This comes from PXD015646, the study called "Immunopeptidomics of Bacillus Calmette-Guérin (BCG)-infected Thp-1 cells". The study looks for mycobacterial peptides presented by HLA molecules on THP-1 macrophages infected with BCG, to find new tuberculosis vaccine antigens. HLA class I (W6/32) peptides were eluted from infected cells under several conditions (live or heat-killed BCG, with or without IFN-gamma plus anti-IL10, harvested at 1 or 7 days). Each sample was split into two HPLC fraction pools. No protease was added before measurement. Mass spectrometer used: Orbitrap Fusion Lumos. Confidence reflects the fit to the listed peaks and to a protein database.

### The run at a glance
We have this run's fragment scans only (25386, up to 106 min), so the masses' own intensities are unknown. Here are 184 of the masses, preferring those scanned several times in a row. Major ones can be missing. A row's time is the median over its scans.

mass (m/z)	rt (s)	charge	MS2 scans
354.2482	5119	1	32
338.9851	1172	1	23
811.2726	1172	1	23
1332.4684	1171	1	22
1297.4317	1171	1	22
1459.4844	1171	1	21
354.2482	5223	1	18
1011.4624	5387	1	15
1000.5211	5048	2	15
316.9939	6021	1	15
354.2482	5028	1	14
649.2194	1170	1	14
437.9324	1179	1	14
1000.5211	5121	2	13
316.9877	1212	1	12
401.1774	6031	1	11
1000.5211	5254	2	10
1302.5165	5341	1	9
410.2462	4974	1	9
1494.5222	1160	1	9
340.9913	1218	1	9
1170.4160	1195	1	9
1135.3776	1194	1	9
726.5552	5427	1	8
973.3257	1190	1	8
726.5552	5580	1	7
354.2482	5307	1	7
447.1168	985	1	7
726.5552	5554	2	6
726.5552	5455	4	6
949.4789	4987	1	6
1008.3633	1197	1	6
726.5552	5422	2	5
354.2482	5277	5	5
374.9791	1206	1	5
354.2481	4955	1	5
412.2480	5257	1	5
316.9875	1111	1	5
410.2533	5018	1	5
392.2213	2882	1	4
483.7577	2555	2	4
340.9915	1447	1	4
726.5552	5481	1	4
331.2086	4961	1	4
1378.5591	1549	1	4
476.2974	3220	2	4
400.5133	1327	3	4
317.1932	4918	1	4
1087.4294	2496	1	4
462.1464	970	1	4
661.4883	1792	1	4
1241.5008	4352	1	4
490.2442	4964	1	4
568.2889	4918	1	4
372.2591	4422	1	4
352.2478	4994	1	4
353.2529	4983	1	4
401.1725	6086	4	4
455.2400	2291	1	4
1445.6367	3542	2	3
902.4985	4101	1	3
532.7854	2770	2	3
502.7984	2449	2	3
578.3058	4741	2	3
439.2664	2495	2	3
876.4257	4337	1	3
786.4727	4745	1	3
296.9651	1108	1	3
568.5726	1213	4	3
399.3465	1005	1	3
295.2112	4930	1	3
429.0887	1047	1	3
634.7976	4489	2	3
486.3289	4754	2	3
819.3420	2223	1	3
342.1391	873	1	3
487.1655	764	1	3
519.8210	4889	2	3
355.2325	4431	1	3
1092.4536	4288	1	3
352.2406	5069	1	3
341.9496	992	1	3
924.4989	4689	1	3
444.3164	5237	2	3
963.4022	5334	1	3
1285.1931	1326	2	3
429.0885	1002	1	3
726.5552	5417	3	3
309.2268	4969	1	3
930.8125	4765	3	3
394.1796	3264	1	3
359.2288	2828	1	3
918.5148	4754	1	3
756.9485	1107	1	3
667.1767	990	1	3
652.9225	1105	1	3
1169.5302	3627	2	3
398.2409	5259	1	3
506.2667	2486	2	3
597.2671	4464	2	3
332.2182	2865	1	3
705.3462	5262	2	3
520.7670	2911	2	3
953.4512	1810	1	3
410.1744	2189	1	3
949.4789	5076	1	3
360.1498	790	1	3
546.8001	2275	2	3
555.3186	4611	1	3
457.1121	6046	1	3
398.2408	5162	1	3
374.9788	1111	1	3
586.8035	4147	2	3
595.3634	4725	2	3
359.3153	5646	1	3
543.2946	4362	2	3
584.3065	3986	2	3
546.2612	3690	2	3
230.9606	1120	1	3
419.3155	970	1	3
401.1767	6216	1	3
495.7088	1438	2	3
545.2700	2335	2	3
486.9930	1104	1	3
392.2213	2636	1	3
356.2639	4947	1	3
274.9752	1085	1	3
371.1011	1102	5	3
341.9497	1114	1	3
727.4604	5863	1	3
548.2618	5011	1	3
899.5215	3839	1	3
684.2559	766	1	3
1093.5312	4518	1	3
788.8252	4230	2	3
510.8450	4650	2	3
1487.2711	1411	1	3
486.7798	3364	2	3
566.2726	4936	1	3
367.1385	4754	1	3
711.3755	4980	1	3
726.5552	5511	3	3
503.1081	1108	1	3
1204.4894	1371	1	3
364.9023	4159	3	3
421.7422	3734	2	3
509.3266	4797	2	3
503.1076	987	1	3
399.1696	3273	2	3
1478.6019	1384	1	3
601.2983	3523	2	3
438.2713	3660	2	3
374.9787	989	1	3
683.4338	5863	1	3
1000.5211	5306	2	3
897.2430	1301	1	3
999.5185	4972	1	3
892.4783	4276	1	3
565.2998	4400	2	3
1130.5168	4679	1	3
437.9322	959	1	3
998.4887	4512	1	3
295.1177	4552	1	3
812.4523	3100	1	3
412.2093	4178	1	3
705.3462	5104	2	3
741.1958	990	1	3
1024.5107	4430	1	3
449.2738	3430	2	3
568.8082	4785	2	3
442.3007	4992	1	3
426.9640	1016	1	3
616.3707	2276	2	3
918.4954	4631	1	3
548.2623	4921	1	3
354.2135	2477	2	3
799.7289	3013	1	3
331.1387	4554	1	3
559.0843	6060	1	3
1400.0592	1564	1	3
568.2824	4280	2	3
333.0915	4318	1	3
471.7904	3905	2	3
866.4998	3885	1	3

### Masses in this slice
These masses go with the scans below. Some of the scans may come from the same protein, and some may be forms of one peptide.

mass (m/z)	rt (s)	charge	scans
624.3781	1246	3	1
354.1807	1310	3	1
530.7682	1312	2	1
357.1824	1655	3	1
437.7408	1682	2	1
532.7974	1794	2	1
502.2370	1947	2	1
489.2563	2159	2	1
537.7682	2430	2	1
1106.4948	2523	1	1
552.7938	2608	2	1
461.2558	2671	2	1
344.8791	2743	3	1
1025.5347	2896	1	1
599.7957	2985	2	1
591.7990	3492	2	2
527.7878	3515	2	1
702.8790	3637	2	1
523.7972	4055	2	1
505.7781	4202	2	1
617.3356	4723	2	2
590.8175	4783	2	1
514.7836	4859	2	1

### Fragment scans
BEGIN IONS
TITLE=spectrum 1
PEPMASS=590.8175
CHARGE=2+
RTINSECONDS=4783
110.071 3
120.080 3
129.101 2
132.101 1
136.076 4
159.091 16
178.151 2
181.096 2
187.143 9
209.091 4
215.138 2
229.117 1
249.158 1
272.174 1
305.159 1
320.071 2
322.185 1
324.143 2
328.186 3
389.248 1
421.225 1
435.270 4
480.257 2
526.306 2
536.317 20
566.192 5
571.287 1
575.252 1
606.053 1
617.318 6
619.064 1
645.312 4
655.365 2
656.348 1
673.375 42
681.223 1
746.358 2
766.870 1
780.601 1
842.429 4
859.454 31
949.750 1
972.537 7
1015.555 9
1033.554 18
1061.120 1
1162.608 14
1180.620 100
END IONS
Possible identities:
1) (-17.03)-QPIWHTLRF | 0.99
Protein: Uncharacterized protein KIAA0513 (KIAA0513, O60268, Homo sapiens)
Peak identities: imm(H) = 110.071, imm(F) = 120.080, imm(W) = 159.091, a2 = 181.096, int(TL-CO) = 187.143, b2 = 209.091, int(TL) = 215.138, y2-NH3 = 305.159, y2 = 322.185, int(WH) = 324.143, y5-H2O++ = 328.186, y3 = 435.270, y4 = 536.317, a5 = 617.318, b5 = 645.312, y5-H2O = 655.365, y5-NH3 = 656.348, y5 = 673.375, b6 = 746.358, y7 = 972.537, parent = 1180.620

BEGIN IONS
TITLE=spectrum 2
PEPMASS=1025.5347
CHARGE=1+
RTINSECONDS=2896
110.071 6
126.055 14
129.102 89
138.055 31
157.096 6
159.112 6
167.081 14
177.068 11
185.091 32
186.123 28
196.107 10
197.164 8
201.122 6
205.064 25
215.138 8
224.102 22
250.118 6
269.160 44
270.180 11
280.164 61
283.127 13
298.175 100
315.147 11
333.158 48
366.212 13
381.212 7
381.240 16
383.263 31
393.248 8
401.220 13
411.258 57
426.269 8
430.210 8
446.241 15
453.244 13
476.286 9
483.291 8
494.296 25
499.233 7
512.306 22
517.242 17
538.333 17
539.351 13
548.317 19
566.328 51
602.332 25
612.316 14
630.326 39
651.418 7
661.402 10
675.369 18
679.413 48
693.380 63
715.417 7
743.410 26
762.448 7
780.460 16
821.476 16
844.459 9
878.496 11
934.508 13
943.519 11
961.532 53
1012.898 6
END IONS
Possible identities:
1) M(+15.99)GKPSILTY | 0.99
Protein: Haloacid dehalogenase-like hydrolase domain-containing 5 (HDHD5, Q9BXW7, Homo sapiens)
Peak identities: a2 = 177.068, b2 = 205.064, b3-CH4SO = 269.160, int(PSI-H2O) = 280.164, y2 = 283.127, int(PSI) = 298.175, b3 = 333.158, b4-CH4SO = 366.212, int(PSIL) = 411.258, int(KPSI) = 426.269, b4 = 430.210, b5-CH4SO = 453.244, b5-H2O = 499.233, int(PSILT) = 512.306, b5 = 517.242, b6-CH4SO = 566.328, a6 = 602.332, b6-H2O = 612.316, b6 = 630.326, y6-H2O = 675.369, b7-CH4SO = 679.413, y6 = 693.380, a7 = 715.417, b7 = 743.410, b8-CH4SO = 780.460, y7 = 821.476, b8 = 844.459, y8 = 878.496, parent-CH4SO = 961.532

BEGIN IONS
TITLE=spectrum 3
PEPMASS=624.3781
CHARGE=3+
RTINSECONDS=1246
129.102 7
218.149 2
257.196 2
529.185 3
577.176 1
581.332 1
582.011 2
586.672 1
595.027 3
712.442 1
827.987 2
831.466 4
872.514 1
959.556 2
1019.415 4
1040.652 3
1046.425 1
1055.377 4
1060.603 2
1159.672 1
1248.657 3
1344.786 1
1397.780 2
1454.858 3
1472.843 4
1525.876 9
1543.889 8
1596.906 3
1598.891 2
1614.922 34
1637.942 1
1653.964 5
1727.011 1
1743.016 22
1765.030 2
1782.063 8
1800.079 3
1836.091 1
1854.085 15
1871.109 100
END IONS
Possible identities:
1) KKAAGAGKVTKSAQKAQKA | 0.99
Protein: Elongation factor 1-alpha 1 (EEF1A1, P68104, Homo sapiens) (or a close relative)
Peak identities: b2++ = 129.102, y2 = 218.149, b2 = 257.196, b8 = 712.442, y8 = 831.466, y9 = 959.556, b11 = 1040.652, y10 = 1060.603, y11 = 1159.672, y13 = 1344.786, b15 = 1454.858, y15 = 1472.843, y16-H2O = 1525.876, y16 = 1543.889, y17-H2O = 1596.906, y17 = 1614.922, b17 = 1653.964, y18 = 1743.016, b18-NH3 = 1765.030, b18 = 1782.063, parent = 1871.109

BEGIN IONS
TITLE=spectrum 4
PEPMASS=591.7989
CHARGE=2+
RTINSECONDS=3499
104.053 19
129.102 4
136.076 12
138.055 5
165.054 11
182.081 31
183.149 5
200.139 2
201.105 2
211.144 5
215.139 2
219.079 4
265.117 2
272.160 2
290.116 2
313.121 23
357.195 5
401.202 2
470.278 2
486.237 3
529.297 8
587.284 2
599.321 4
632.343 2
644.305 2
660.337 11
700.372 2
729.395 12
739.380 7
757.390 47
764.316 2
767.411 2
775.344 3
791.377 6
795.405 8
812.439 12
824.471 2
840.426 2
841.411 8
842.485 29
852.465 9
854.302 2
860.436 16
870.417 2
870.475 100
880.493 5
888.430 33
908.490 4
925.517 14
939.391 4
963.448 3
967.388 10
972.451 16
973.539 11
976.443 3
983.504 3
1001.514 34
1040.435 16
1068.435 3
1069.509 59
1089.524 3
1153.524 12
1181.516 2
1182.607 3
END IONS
Possible identities:
1) LPMKETGLMY | 0.99
Protein: DNA-dependent protein kinase catalytic subunit (PRKDC, P78527, Homo sapiens)
Peak identities: imm(M) = 104.053, imm(Y) = 136.076, y1 = 182.081, a2 = 183.149, b2 = 211.144, int(TGL) = 272.160, y2 = 313.121, int(PMK) = 357.195, int(ETGL) = 401.202, b4 = 470.278, int(PMKE) = 486.237, int(PMKET) = 587.284, b5 = 599.321, int(PMKETG) = 644.305, b6 = 700.372, a7 = 729.395, b7-H2O = 739.380, b7 = 757.390, y7 = 841.411, b8-H2O = 852.465, b8 = 870.475, y8 = 972.451, b9-H2O = 983.504, b9 = 1001.514, y9 = 1069.509

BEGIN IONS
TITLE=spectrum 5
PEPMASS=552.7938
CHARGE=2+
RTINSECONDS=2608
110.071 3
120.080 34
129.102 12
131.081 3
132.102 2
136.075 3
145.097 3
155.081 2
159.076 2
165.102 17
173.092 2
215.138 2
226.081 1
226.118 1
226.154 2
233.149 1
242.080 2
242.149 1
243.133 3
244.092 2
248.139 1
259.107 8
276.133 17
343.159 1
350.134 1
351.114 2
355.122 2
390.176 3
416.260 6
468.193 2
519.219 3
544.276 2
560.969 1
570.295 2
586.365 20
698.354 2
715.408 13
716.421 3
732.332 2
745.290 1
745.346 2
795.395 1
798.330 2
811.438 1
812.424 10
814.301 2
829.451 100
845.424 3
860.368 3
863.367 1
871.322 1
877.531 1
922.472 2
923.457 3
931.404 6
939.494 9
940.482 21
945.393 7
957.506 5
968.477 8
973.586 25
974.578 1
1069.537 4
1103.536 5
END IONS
Possible identities:
1) FQNEVARQL | 0.99
Protein: Endoplasmic reticulum resident protein 44 (ERP44, Q9BS26, Homo sapiens)
Peak identities: imm(F) = 120.080, y1 = 132.102, int(NE-H2O) = 226.081, y2-H2O = 242.149, y2-NH3 = 243.133, int(NE) = 244.092, a2 = 248.139, b2-NH3 = 259.107, b2 = 276.133, int(NEV) = 343.159, b3 = 390.176, y3 = 416.260, b4 = 519.219, parent-NH3++ = 544.276, y5 = 586.365, y6 = 715.408, y7-H2O = 811.438, y7-NH3 = 812.424, y7 = 829.451, b7 = 845.424, y8-H2O = 939.494, y8-NH3 = 940.482, y8 = 957.506

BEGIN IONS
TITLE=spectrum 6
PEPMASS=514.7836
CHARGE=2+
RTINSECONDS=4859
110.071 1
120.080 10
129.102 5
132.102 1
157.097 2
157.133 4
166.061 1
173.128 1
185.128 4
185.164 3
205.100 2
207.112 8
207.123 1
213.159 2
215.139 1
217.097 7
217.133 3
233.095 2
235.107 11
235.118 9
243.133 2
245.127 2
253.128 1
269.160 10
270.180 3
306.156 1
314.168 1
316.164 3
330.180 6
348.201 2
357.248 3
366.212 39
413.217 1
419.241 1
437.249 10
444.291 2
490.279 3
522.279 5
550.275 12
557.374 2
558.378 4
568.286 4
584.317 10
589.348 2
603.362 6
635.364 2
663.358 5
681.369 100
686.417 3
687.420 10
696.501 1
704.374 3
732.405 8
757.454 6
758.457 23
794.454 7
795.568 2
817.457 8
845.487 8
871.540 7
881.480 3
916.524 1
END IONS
Possible identities:
1) FSIPFAPHI | 0.99
Protein: Serine/threonine-protein kinase Kist (UHMK1, Q8TAS1, Homo sapiens)
Peak identities: imm(H) = 110.071, imm(F) = 120.080, y1 = 132.102, a2 = 207.112, int(PH-CO) = 207.123, b2-H2O = 217.097, int(PF-CO) = 217.133, b2 = 235.107, int(PH) = 235.118, int(PF) = 245.127, y2 = 269.160, int(APH) = 306.156, int(PFA) = 316.164, b3-H2O = 330.180, y3-H2O = 348.201, y3 = 366.212, int(PFAP) = 413.217, y4-H2O = 419.241, y4 = 437.249, int(PFAPH) = 550.275, y5 = 584.317, y6 = 681.369, y7 = 794.454, y8 = 881.480

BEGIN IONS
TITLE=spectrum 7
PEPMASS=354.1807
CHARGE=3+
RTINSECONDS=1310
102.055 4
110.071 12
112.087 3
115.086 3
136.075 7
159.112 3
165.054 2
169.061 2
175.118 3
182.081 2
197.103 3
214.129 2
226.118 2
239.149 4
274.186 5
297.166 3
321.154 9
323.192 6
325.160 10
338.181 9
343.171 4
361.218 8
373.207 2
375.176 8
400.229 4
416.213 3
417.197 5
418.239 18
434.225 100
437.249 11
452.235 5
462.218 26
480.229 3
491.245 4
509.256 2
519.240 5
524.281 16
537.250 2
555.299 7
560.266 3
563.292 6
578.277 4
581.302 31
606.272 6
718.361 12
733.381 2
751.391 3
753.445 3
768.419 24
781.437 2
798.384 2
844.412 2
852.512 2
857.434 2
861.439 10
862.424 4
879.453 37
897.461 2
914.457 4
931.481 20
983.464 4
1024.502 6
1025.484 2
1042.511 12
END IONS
Possible identities:
1) EGRHGSVRY | 0.99
Protein: Arrestin domain-containing protein 3 (ARRDC3, Q96B67, Homo sapiens)
Peak identities: a1 = 102.055, imm(H) = 110.071, imm(R-NH3) = 112.087, imm(Y) = 136.075, b2-H2O = 169.061, y1 = 182.081, int(GR) = 214.129, y2-NH3 = 321.154, b3-H2O = 325.160, y2 = 338.181, b3 = 343.171, int(GSVR) = 400.229, y3 = 437.249, a4 = 452.235, b4-H2O = 462.218, b4 = 480.229, a5 = 509.256, b5-H2O = 519.240, y4 = 524.281, b5 = 537.250, y5-H2O = 563.292, y5 = 581.302, b6-H2O = 606.272, y6 = 718.361, y7-NH3 = 857.434, b8-H2O = 861.439, b8-NH3 = 862.424, b8 = 879.453, y8-NH3 = 914.457, y8 = 931.481

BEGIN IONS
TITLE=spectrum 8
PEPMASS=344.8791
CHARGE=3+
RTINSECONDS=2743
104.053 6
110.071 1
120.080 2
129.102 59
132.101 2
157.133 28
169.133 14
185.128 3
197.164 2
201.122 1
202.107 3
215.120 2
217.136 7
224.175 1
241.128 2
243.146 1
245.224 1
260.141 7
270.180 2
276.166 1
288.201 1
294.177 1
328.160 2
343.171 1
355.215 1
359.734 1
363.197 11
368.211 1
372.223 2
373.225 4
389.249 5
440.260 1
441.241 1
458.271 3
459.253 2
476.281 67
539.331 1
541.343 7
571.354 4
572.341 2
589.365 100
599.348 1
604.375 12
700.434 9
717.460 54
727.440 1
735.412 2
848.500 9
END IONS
Possible identities:
1) ALMKLSTRL | 0.99
Protein: AP-1 complex subunit gamma-like 2 (AP1G2, O75843, Homo sapiens)
Peak identities: imm(M) = 104.053, y1 = 132.101, a2 = 157.133, b2 = 185.128, int(LS) = 201.122, int(MK) = 260.141, y2 = 288.201, y3-NH3 = 372.223, int(LMK) = 373.225, y3 = 389.249, y4-H2O = 458.271, y4-NH3 = 459.253, y4 = 476.281, b5-H2O = 539.331, y5-H2O = 571.354, y5-NH3 = 572.341, y5 = 589.365, y6-NH3 = 700.434, y6 = 717.460, y7 = 848.500

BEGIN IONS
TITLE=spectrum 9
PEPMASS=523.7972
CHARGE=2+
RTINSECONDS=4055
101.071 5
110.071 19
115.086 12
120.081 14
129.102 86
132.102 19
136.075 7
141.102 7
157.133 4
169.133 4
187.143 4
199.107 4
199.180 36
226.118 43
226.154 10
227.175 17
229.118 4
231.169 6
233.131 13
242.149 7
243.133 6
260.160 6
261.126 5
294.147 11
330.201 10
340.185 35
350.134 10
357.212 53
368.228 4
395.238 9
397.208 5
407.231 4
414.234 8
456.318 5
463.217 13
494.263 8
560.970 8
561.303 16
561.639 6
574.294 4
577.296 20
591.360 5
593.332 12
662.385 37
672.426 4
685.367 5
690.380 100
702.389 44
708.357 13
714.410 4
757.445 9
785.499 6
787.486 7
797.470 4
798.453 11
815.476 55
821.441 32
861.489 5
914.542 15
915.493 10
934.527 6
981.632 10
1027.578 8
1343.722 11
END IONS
Possible identities:
1) KVADYIPQL | 0.99
Protein: Glutaminase kidney isoform, mitochondrial (GLS, O94925, Homo sapiens)
Peak identities: imm(Q) = 101.071, y1 = 132.102, imm(Y) = 136.075, b4-NH3++ = 199.107, y2-H2O = 242.149, y2-NH3 = 243.133, y2 = 260.160, y3-NH3 = 340.185, int(ADY) = 350.134, y3 = 357.212, b4-NH3 = 397.208, b4 = 414.234, int(ADYI) = 463.217, b5 = 577.296, a6 = 662.385, b6 = 690.380, b8 = 915.493

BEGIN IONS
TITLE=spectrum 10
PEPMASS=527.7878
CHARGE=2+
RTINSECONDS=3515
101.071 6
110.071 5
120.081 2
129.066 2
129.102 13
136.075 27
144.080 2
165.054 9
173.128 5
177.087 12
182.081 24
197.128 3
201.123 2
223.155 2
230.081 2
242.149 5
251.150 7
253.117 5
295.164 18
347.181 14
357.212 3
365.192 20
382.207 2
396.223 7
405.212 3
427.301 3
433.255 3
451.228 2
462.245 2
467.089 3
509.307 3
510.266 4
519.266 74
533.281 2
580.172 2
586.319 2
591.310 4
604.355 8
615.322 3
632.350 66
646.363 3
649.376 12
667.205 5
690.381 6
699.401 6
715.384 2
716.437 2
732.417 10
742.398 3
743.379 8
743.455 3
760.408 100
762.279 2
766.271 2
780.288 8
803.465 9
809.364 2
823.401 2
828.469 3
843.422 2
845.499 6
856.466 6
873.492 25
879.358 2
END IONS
Possible identities:
1) HLNPGLQLY | 0.99
Protein: Arf-GAP with coiled-coil, ANK repeat and PH domain-containing protein 2 (ACAP2, Q15057, Homo sapiens)
Peak identities: imm(Q) = 101.071, imm(H) = 110.071, imm(Y) = 136.075, y1 = 182.081, a2 = 223.155, int(LQ) = 242.149, b2 = 251.150, y2 = 295.164, b3-H2O = 347.181, b3 = 365.192, int(LNPG) = 382.207, int(PGLQ) = 396.223, y3-H2O = 405.212, b4 = 462.245, int(PGLQL) = 509.307, b5 = 519.266, a6 = 604.355, b6-NH3 = 615.322, b6 = 632.350, y6 = 690.381, a7 = 732.417, b7-H2O = 742.398, b7-NH3 = 743.379, b7 = 760.408, a8 = 845.499, b8-NH3 = 856.466, b8 = 873.492

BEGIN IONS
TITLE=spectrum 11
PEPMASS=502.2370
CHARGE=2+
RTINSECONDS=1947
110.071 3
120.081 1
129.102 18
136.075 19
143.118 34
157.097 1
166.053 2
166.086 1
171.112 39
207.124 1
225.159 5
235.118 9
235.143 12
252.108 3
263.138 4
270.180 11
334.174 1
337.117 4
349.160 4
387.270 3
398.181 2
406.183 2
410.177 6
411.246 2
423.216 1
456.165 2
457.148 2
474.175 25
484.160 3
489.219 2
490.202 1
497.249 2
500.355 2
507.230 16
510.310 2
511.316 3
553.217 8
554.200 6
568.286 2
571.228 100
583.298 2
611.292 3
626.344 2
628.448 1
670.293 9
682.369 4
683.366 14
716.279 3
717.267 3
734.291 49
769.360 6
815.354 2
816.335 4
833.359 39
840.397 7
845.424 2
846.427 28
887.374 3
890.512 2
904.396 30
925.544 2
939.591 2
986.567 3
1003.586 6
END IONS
Possible identities:
1) VAVYPHNGM(+15.99) | 0.99
Protein: Sodium/potassium-transporting ATPase subunit beta-3 (ATP1B3, P54709, Homo sapiens)
Peak identities: imm(H) = 110.071, imm(Y) = 136.075, a2 = 143.118, y1 = 166.053, b2 = 171.112, int(PH-CO) = 207.124, int(PH) = 235.118, int(VY-CO) = 235.143, int(HN) = 252.108, int(VY) = 263.138, b3 = 270.180, int(AVY) = 334.174, y3 = 337.117, int(PHN) = 349.160, int(YPH) = 398.181, int(PHNG) = 406.183, y4-CH4SO = 410.177, y4-H2O = 456.165, y4-NH3 = 457.148, y4 = 474.175, int(VYPH) = 497.249, y5-CH4SO = 507.230, y5-NH3 = 554.200, y5 = 571.228, y6-CH4SO = 670.293, y6-NH3 = 717.267, y6 = 734.291, y7-CH4SO = 769.360, y7-NH3 = 816.335, y7 = 833.359, y8-CH4SO = 840.397, y8-NH3 = 887.374, y8 = 904.396

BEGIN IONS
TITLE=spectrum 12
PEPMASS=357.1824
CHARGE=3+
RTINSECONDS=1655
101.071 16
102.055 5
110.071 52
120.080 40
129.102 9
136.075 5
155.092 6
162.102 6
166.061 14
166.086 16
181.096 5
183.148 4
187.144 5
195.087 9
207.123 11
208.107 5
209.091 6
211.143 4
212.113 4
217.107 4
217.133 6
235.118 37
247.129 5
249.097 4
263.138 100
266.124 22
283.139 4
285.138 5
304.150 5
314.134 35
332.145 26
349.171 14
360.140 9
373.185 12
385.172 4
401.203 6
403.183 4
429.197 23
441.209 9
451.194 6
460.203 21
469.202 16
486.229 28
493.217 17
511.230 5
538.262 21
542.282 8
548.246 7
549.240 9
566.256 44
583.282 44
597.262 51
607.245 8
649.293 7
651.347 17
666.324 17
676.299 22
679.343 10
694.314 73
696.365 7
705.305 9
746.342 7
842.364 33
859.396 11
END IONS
Possible identities:
1) LPHGHHQPF | 0.99
Protein: F-box only protein 21 (FBXO21, O94952, Homo sapiens)
Peak identities: imm(Q) = 101.071, imm(H) = 110.071, imm(F) = 120.080, y1 = 166.086, a2 = 183.148, b2 = 211.143, y2 = 263.138, int(HGH) = 332.145, y3-H2O = 373.185, int(HHQ) = 403.183, int(PHGH) = 429.197, int(GHHQ) = 460.203, int(HGHH) = 469.202, y4-NH3 = 511.230, b5 = 542.282, int(PHGHH) = 566.256, a6 = 651.347, b6 = 679.343, int(PHGHHQ) = 694.314, y6-NH3 = 705.305, y7-NH3 = 842.364, y7 = 859.396

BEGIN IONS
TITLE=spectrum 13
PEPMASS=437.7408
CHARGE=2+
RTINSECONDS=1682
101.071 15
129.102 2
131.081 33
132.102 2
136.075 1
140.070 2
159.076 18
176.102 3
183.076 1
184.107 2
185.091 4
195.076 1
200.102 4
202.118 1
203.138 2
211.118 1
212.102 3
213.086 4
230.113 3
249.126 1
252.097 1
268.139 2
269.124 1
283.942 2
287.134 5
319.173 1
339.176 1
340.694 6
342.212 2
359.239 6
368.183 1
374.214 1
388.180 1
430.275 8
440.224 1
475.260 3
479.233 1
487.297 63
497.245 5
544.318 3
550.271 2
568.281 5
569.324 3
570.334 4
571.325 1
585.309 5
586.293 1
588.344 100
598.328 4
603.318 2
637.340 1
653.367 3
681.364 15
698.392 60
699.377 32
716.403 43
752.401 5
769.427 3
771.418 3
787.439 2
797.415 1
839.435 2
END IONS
Possible identities:
1) SAQTGARAL | 0.99
Protein: ATP-dependent RNA helicase DDX54 (DDX54, Q8TDD1, Homo sapiens)
Peak identities: imm(Q) = 101.071, a2 = 131.081, y1 = 132.102, b2 = 159.076, int(AQ) = 200.102, int(QT-CO) = 202.118, y2 = 203.138, int(QT-H2O) = 212.102, int(QT) = 230.113, b3-H2O = 269.124, b3 = 287.134, y3-NH3 = 342.212, y3 = 359.239, b4 = 388.180, y4 = 430.275, y5 = 487.297, y6-H2O = 570.334, y6 = 588.344, y7-H2O = 698.392, y7-NH3 = 699.377, y7 = 716.403, y8-H2O = 769.427, y8 = 787.439

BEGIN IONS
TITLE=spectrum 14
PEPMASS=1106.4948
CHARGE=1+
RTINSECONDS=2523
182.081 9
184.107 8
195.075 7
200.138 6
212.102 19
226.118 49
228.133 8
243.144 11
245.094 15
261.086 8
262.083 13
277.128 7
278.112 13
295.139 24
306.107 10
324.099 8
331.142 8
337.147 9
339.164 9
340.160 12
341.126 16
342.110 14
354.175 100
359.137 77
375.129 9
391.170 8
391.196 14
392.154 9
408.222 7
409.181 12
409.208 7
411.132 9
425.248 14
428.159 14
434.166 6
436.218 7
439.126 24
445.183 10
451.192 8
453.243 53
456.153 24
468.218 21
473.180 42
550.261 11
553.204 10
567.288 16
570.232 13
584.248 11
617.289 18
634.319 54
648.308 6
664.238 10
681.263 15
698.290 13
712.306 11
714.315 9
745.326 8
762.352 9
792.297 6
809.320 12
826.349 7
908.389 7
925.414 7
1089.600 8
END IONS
Possible identities:
1) NPM(+15.99)NPQQVY | 0.99
Protein: TGF-beta-activated kinase 1 and MAP3K7-binding protein 2 (TAB2, Q9NYJ8, Homo sapiens)
Peak identities: y1 = 182.081, a2 = 184.107, b2 = 212.102, b3-CH4SO = 295.139, a3 = 331.142, int(NPQ) = 340.160, int(PQQ) = 354.175, b3 = 359.137, y3-H2O = 391.196, b4-CH4SO = 409.181, y3 = 409.208, a4 = 445.183, int(PQQV) = 453.243, b4-NH3 = 456.153, int(NPQQ) = 468.218, b4 = 473.180, b5-NH3 = 553.204, b5 = 570.232, int(PM(+15.99)NPQ) = 584.248, y5-NH3 = 617.289, y5 = 634.319, b6-NH3 = 681.263, b6 = 698.290, int(PM(+15.99)NPQQ) = 712.306, b7-CH4SO = 762.352, b7-NH3 = 809.320, b7 = 826.349, b8-NH3 = 908.389, b8 = 925.414

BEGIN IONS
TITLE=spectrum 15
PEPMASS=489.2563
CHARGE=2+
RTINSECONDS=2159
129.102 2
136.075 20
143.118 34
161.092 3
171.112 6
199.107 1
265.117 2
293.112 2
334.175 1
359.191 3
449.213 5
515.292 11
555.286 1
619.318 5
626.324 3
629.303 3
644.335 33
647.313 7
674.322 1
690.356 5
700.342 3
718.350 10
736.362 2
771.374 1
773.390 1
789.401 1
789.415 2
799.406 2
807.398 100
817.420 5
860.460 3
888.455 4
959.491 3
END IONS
Possible identities:
1) GLYERPTAA | 0.99
Protein: Zinc finger protein Gfi-1 (GFI1, Q99684, Homo sapiens)
Peak identities: imm(Y) = 136.075, a2 = 143.118, y2 = 161.092, b2 = 171.112, int(PT) = 199.107, int(YE-CO) = 265.117, int(YE) = 293.112, b3 = 334.175, y4 = 359.191, int(YER) = 449.213, y5 = 515.292, b5 = 619.318, y6-H2O = 626.324, y6 = 644.335, b7-H2O = 799.406, y7 = 807.398, b7 = 817.420, a8 = 860.460, b8 = 888.455

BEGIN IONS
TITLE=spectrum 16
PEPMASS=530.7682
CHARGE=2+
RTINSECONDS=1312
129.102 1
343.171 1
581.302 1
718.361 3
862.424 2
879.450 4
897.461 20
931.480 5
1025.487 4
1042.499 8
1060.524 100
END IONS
Same neutral mass as scan 7, at another charge and at about the same time. Shared peaks include that scan's b3, b8, y5, y6 and y8.
Possible identities:
1) EGRHGSVRY | 0.90
Protein: Arrestin domain-containing protein 3 (ARRDC3, Q96B67, Homo sapiens)
Peak identities: b3 = 343.171, y5 = 581.302, y6 = 718.361, b8-NH3 = 862.424, b8 = 879.450, y8 = 931.480, parent = 1060.524

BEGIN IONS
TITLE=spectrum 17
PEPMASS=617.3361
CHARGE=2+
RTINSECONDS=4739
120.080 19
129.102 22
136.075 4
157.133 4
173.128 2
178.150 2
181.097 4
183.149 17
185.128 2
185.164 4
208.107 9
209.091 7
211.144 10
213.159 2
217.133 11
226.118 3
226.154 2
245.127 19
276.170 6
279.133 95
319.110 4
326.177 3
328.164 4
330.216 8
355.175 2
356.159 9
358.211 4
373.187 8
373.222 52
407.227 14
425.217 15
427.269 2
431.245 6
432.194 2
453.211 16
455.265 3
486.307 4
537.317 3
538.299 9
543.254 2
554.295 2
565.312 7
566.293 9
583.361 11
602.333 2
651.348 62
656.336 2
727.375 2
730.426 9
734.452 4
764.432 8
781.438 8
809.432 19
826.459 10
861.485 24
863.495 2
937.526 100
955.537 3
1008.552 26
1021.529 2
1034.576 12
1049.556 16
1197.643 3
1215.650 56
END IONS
Possible identities:
1) QPFPLPFKPY | 0.99
Protein: Zinc finger protein Gfi-1 (GFI1, Q99684, Homo sapiens)
Peak identities: imm(F) = 120.080, imm(Y) = 136.075, int(PL-CO) = 183.149, b2-H2O = 208.107, b2-NH3 = 209.091, int(PL) = 211.144, int(PF-CO) = 217.133, b2 = 226.118, int(KP) = 226.154, int(PF) = 245.127, int(FK) = 276.170, y2 = 279.133, y5++ = 326.177, b3-H2O = 355.175, b3-NH3 = 356.159, int(FPL) = 358.211, b3 = 373.187, int(PFK) = 373.222, y3 = 407.227, y7++ = 431.245, b4-NH3 = 453.211, int(PFPL) = 455.265, int(LPFK) = 486.307, y4 = 554.295, b5-H2O = 565.312, b5-NH3 = 566.293, int(PLPFK) = 583.361, y5 = 651.348, y6 = 764.432, b7-H2O = 809.432, y7 = 861.485, b8-H2O = 937.526, b8 = 955.537, y8 = 1008.552, b9-H2O = 1034.576

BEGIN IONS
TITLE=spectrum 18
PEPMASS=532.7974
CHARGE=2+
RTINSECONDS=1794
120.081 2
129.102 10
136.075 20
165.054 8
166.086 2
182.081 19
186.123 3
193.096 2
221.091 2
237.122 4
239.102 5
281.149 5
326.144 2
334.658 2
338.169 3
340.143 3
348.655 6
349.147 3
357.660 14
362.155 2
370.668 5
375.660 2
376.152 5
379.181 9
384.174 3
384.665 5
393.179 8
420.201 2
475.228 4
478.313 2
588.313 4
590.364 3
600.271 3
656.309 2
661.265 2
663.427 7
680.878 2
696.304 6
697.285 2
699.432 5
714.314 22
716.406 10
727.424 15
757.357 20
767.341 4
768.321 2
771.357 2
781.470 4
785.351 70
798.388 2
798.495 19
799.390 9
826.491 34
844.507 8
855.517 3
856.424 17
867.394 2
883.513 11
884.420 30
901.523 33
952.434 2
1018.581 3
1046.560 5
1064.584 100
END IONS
Possible identities:
1) YGKKLHVGY | 0.99
Protein: Sodium/potassium-transporting ATPase subunit beta-3 (ATP1B3, P54709, Homo sapiens)
Peak identities: imm(Y) = 136.075, y1 = 182.081, a2 = 193.096, b2 = 221.091, y2 = 239.102, y3 = 338.169, y4 = 475.228, int(KLHV) = 478.313, y5 = 588.313, b5 = 590.364, a6 = 699.432, y6 = 716.406, b6 = 727.424, a7 = 798.495, b7 = 826.491, y7 = 844.507, a8 = 855.517, b8 = 883.513, y8 = 901.523, parent = 1064.584
Probable second peptide in the scan: EARENNAVY (2+), giving y2 = 281.149, b5 = 600.271, b6 = 714.314, b7 = 785.351, b8 = 884.420

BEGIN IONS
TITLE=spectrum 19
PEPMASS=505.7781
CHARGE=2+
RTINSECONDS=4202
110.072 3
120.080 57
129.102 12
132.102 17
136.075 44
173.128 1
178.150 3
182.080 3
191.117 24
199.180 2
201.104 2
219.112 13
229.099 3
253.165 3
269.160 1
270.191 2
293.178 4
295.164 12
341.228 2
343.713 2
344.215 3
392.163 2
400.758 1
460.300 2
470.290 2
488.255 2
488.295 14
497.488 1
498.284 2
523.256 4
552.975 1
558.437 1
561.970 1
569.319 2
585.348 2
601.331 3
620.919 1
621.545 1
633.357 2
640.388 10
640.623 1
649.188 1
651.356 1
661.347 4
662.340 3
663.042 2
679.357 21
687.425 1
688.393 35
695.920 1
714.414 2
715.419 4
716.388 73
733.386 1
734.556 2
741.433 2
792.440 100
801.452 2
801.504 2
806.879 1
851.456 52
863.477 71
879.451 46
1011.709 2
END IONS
Possible identities:
1) FAIRPMYL | 0.99
Protein: E3 ubiquitin-protein ligase synoviolin (SYVN1, Q86TM6, Homo sapiens)
Peak identities: imm(F) = 120.080, y1 = 132.102, imm(Y) = 136.075, a2 = 191.117, b2-H2O = 201.104, b2 = 219.112, int(PM) = 229.099, int(IR) = 270.191, b5++ = 293.178, y2 = 295.164, int(AIR) = 341.228, int(PMY) = 392.163, a4 = 460.300, b4-H2O = 470.290, b4 = 488.295, int(IRPM) = 498.284, y4 = 523.256, b5 = 585.348, y5 = 679.357, a6 = 688.393, b6 = 716.388, y6 = 792.440, a7 = 851.456, y7 = 863.477, b7 = 879.451

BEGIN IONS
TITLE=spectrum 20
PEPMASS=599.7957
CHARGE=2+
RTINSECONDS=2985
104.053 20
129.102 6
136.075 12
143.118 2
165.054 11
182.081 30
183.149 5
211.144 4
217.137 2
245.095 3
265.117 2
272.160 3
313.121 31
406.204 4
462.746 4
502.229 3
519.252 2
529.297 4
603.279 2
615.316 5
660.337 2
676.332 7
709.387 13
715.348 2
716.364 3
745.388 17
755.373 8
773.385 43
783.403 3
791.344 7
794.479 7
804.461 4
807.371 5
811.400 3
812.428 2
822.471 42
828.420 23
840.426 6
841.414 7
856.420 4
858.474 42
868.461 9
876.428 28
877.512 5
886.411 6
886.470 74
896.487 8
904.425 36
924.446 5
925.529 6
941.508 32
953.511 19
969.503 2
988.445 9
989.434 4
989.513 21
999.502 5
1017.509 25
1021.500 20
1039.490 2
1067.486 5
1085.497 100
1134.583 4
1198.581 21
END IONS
Compared with scan 4, the neutral mass is about 15.99 Da heavier. Recurring here: that scan's b2, y1, y2 and y7. Shifted by that mass: that scan's b5 to 615.316, b6 to 716.364, b7 to 773.385, b8 to 886.470, b9 to 1017.509.
Possible identities:
1) LPM(+15.99)KETGLMY | 0.99
Protein: DNA-dependent protein kinase catalytic subunit (PRKDC, P78527, Homo sapiens)
Peak identities: imm(M) = 104.053, imm(Y) = 136.075, y1 = 182.081, a2 = 183.149, b2 = 211.144, int(PM(+15.99)) = 245.095, int(TGL) = 272.160, y2 = 313.121, int(PM(+15.99)KE) = 502.229, int(PM(+15.99)KET) = 603.279, b5 = 615.316, b7-CH4SO = 709.387, b6 = 716.364, a7 = 745.388, b7-H2O = 755.373, b7 = 773.385, b8-CH4SO = 822.471, y7 = 841.414, a8 = 858.474, b8-H2O = 868.461, b8 = 886.470, y8-CH4SO = 924.446, b9-CH4SO = 953.511, y8 = 988.445, a9 = 989.513, b9-H2O = 999.502, b9 = 1017.509, y9-CH4SO = 1021.500, y9-H2O = 1067.486, y9 = 1085.497, parent = 1198.581

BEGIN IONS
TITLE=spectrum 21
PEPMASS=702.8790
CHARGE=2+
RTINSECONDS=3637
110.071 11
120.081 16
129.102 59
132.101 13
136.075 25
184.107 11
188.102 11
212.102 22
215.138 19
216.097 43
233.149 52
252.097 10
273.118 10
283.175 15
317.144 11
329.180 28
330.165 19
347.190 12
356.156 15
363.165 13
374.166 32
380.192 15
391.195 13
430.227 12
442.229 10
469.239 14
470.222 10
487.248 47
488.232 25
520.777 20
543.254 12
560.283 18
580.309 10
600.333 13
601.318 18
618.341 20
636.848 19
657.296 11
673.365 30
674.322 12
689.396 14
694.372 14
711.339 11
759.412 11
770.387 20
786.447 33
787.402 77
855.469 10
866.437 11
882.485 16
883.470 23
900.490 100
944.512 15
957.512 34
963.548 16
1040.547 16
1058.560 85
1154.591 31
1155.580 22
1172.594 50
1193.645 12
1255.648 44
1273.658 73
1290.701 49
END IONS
Possible identities:
1) NPGKYNILGTNTI | 0.99
Protein: Heterogeneous nuclear ribonucleoprotein U (HNRNPU, Q00839, Homo sapiens)
Peak identities: y1 = 132.101, imm(Y) = 136.075, a2 = 184.107, int(TN-CO) = 188.102, b2 = 212.102, y2-H2O = 215.138, int(TN) = 216.097, y2 = 233.149, b3-NH3 = 252.097, int(GTN) = 273.118, int(PGK) = 283.175, int(TNT) = 317.144, y3-H2O = 329.180, y3-NH3 = 330.165, y3 = 347.190, int(GTNT) = 374.166, b4-NH3 = 380.192, int(YNI) = 391.195, y4-H2O = 430.227, b8-NH3++ = 442.229, y5-H2O = 487.248, y5-NH3 = 488.232, b10-H2O++ = 520.777, b5-NH3 = 543.254, b5 = 560.283, y6-H2O = 600.333, y6-NH3 = 601.318, y6 = 618.341, y12-H2O++ = 636.848, b6-NH3 = 657.296, int(PGKYNI) = 673.365, b6 = 674.322, parent-NH3++ = 694.372, a7 = 759.412, b7-NH3 = 770.387, b7 = 787.402, b8-H2O = 882.485, b8-NH3 = 883.470, b8 = 900.490, b9 = 957.512, b10-H2O = 1040.547, b10 = 1058.560, b11-H2O = 1154.591, b11-NH3 = 1155.580, b11 = 1172.594, y11 = 1193.645, b12-H2O = 1255.648, b12 = 1273.658, y12 = 1290.701

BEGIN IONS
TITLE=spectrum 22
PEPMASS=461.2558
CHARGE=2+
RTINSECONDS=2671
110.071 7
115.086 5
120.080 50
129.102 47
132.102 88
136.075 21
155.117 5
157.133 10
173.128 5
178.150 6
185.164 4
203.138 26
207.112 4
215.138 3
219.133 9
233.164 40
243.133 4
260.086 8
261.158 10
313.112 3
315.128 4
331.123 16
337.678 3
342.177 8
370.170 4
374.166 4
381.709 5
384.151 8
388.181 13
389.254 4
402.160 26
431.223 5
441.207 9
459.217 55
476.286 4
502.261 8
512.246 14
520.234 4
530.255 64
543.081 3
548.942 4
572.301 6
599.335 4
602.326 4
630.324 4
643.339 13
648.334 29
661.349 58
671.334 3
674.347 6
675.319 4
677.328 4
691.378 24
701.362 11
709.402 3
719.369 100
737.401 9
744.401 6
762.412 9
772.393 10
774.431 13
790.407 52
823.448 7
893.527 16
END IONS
Possible identities:
1) FLKSGDAAI | 0.99
Protein: Elongation factor 1-alpha 1 (EEF1A1, P68104, Homo sapiens) (or a close relative)
Peak identities: imm(F) = 120.080, y1 = 132.102, y2 = 203.138, a2 = 233.164, int(SGD) = 260.086, b2 = 261.158, int(GDAA) = 315.128, int(SGDA) = 331.123, int(KSGD) = 388.181, b3 = 389.254, b4 = 476.286, b6-H2O = 630.324, y7-H2O = 643.339, b6 = 648.334, y7 = 661.349, a7 = 691.378, b7-H2O = 701.362, b7 = 719.369, a8 = 762.412, b8-H2O = 772.393, y8 = 774.431, b8 = 790.407

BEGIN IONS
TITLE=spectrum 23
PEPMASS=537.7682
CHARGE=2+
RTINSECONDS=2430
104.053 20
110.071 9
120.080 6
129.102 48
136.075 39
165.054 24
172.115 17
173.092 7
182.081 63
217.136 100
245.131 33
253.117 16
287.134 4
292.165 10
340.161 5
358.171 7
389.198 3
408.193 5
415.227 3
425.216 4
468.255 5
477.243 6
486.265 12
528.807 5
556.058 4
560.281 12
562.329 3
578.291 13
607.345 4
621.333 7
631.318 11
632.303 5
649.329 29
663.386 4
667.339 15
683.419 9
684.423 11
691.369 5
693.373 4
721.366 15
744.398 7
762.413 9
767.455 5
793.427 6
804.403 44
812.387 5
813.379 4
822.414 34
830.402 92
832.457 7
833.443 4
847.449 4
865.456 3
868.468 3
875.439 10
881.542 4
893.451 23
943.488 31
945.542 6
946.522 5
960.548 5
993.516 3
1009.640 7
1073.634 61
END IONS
Possible identities:
1) MLYKGQTAY | 0.99
Protein: Zinc finger MYM-type protein 6 (ZMYM6, O95789, Homo sapiens)
Peak identities: imm(M) = 104.053, imm(Y) = 136.075, int(TA) = 173.092, y1 = 182.081, a2 = 217.136, b2 = 245.131, y2 = 253.117, int(GQT) = 287.134, int(YK) = 292.165, int(GQTA) = 358.171, b3 = 408.193, int(KGQT) = 415.227, int(YKGQ) = 477.243, y6-H2O = 649.329, y6 = 667.339, a6 = 693.373, b6 = 721.366, b7-H2O = 804.403, y7-H2O = 812.387, y7-NH3 = 813.379, b7 = 822.414, y7 = 830.402, a8 = 865.456, b8-H2O = 875.439, b8 = 893.451, y8 = 943.488

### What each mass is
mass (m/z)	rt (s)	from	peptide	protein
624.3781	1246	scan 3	KKAAGAGKVTKSAQKAQKA	EEF1A1 (or a close relative)
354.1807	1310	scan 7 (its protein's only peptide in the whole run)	EGRHGSVRY	ARRDC3 (rests on one peptide)
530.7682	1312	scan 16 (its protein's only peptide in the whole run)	EGRHGSVRY	ARRDC3 (rests on one peptide)
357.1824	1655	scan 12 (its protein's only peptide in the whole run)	LPHGHHQPF	FBXO21 (rests on one peptide)
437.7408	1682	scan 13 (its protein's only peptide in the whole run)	SAQTGARAL	DDX54 (rests on one peptide)
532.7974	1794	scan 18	YGKKLHVGY	ATP1B3
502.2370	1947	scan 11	VAVYPHNGM(+15.99)	ATP1B3
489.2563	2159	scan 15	GLYERPTAA	GFI1
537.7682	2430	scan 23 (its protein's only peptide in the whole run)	MLYKGQTAY	ZMYM6 (rests on one peptide)
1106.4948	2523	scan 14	NPM(+15.99)NPQQVY	TAB2
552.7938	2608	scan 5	FQNEVARQL	ERP44
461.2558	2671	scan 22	FLKSGDAAI	EEF1A1 (or a close relative)
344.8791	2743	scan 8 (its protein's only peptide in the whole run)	ALMKLSTRL	AP1G2 (rests on one peptide)
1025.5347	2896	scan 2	M(+15.99)GKPSILTY	HDHD5
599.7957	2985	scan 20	LPM(+15.99)KETGLMY	PRKDC
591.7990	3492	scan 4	LPMKETGLMY	PRKDC
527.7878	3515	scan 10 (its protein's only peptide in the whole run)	HLNPGLQLY	ACAP2 (rests on one peptide)
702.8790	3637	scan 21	NPGKYNILGTNTI	HNRNPU
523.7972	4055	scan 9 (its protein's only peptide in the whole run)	KVADYIPQL	GLS (rests on one peptide)
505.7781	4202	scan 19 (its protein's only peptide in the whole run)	FAIRPMYL	SYVN1 (rests on one peptide)
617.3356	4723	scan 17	QPFPLPFKPY	GFI1
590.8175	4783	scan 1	(-17.03)-QPIWHTLRF	KIAA0513
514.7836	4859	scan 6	FSIPFAPHI	UHMK1

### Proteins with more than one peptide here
- Scans 3 and 22: 2 peptides of Elongation factor 1-alpha 1 (EEF1A1, P68104, Homo sapiens). These scans cover residues 393-401 and 443-461 of its 462 residues. Each could also come from a close relative.
- Scans 11 and 18: 2 peptides of Sodium/potassium-transporting ATPase subunit beta-3 (ATP1B3, P54709, Homo sapiens). These scans cover residues 201-209 and 218-226 of its 279 residues.
- Scans 15 and 17: 2 peptides of Zinc finger protein Gfi-1 (GFI1, Q99684, Homo sapiens). These scans cover residues 113-122 and 209-217 of its 422 residues.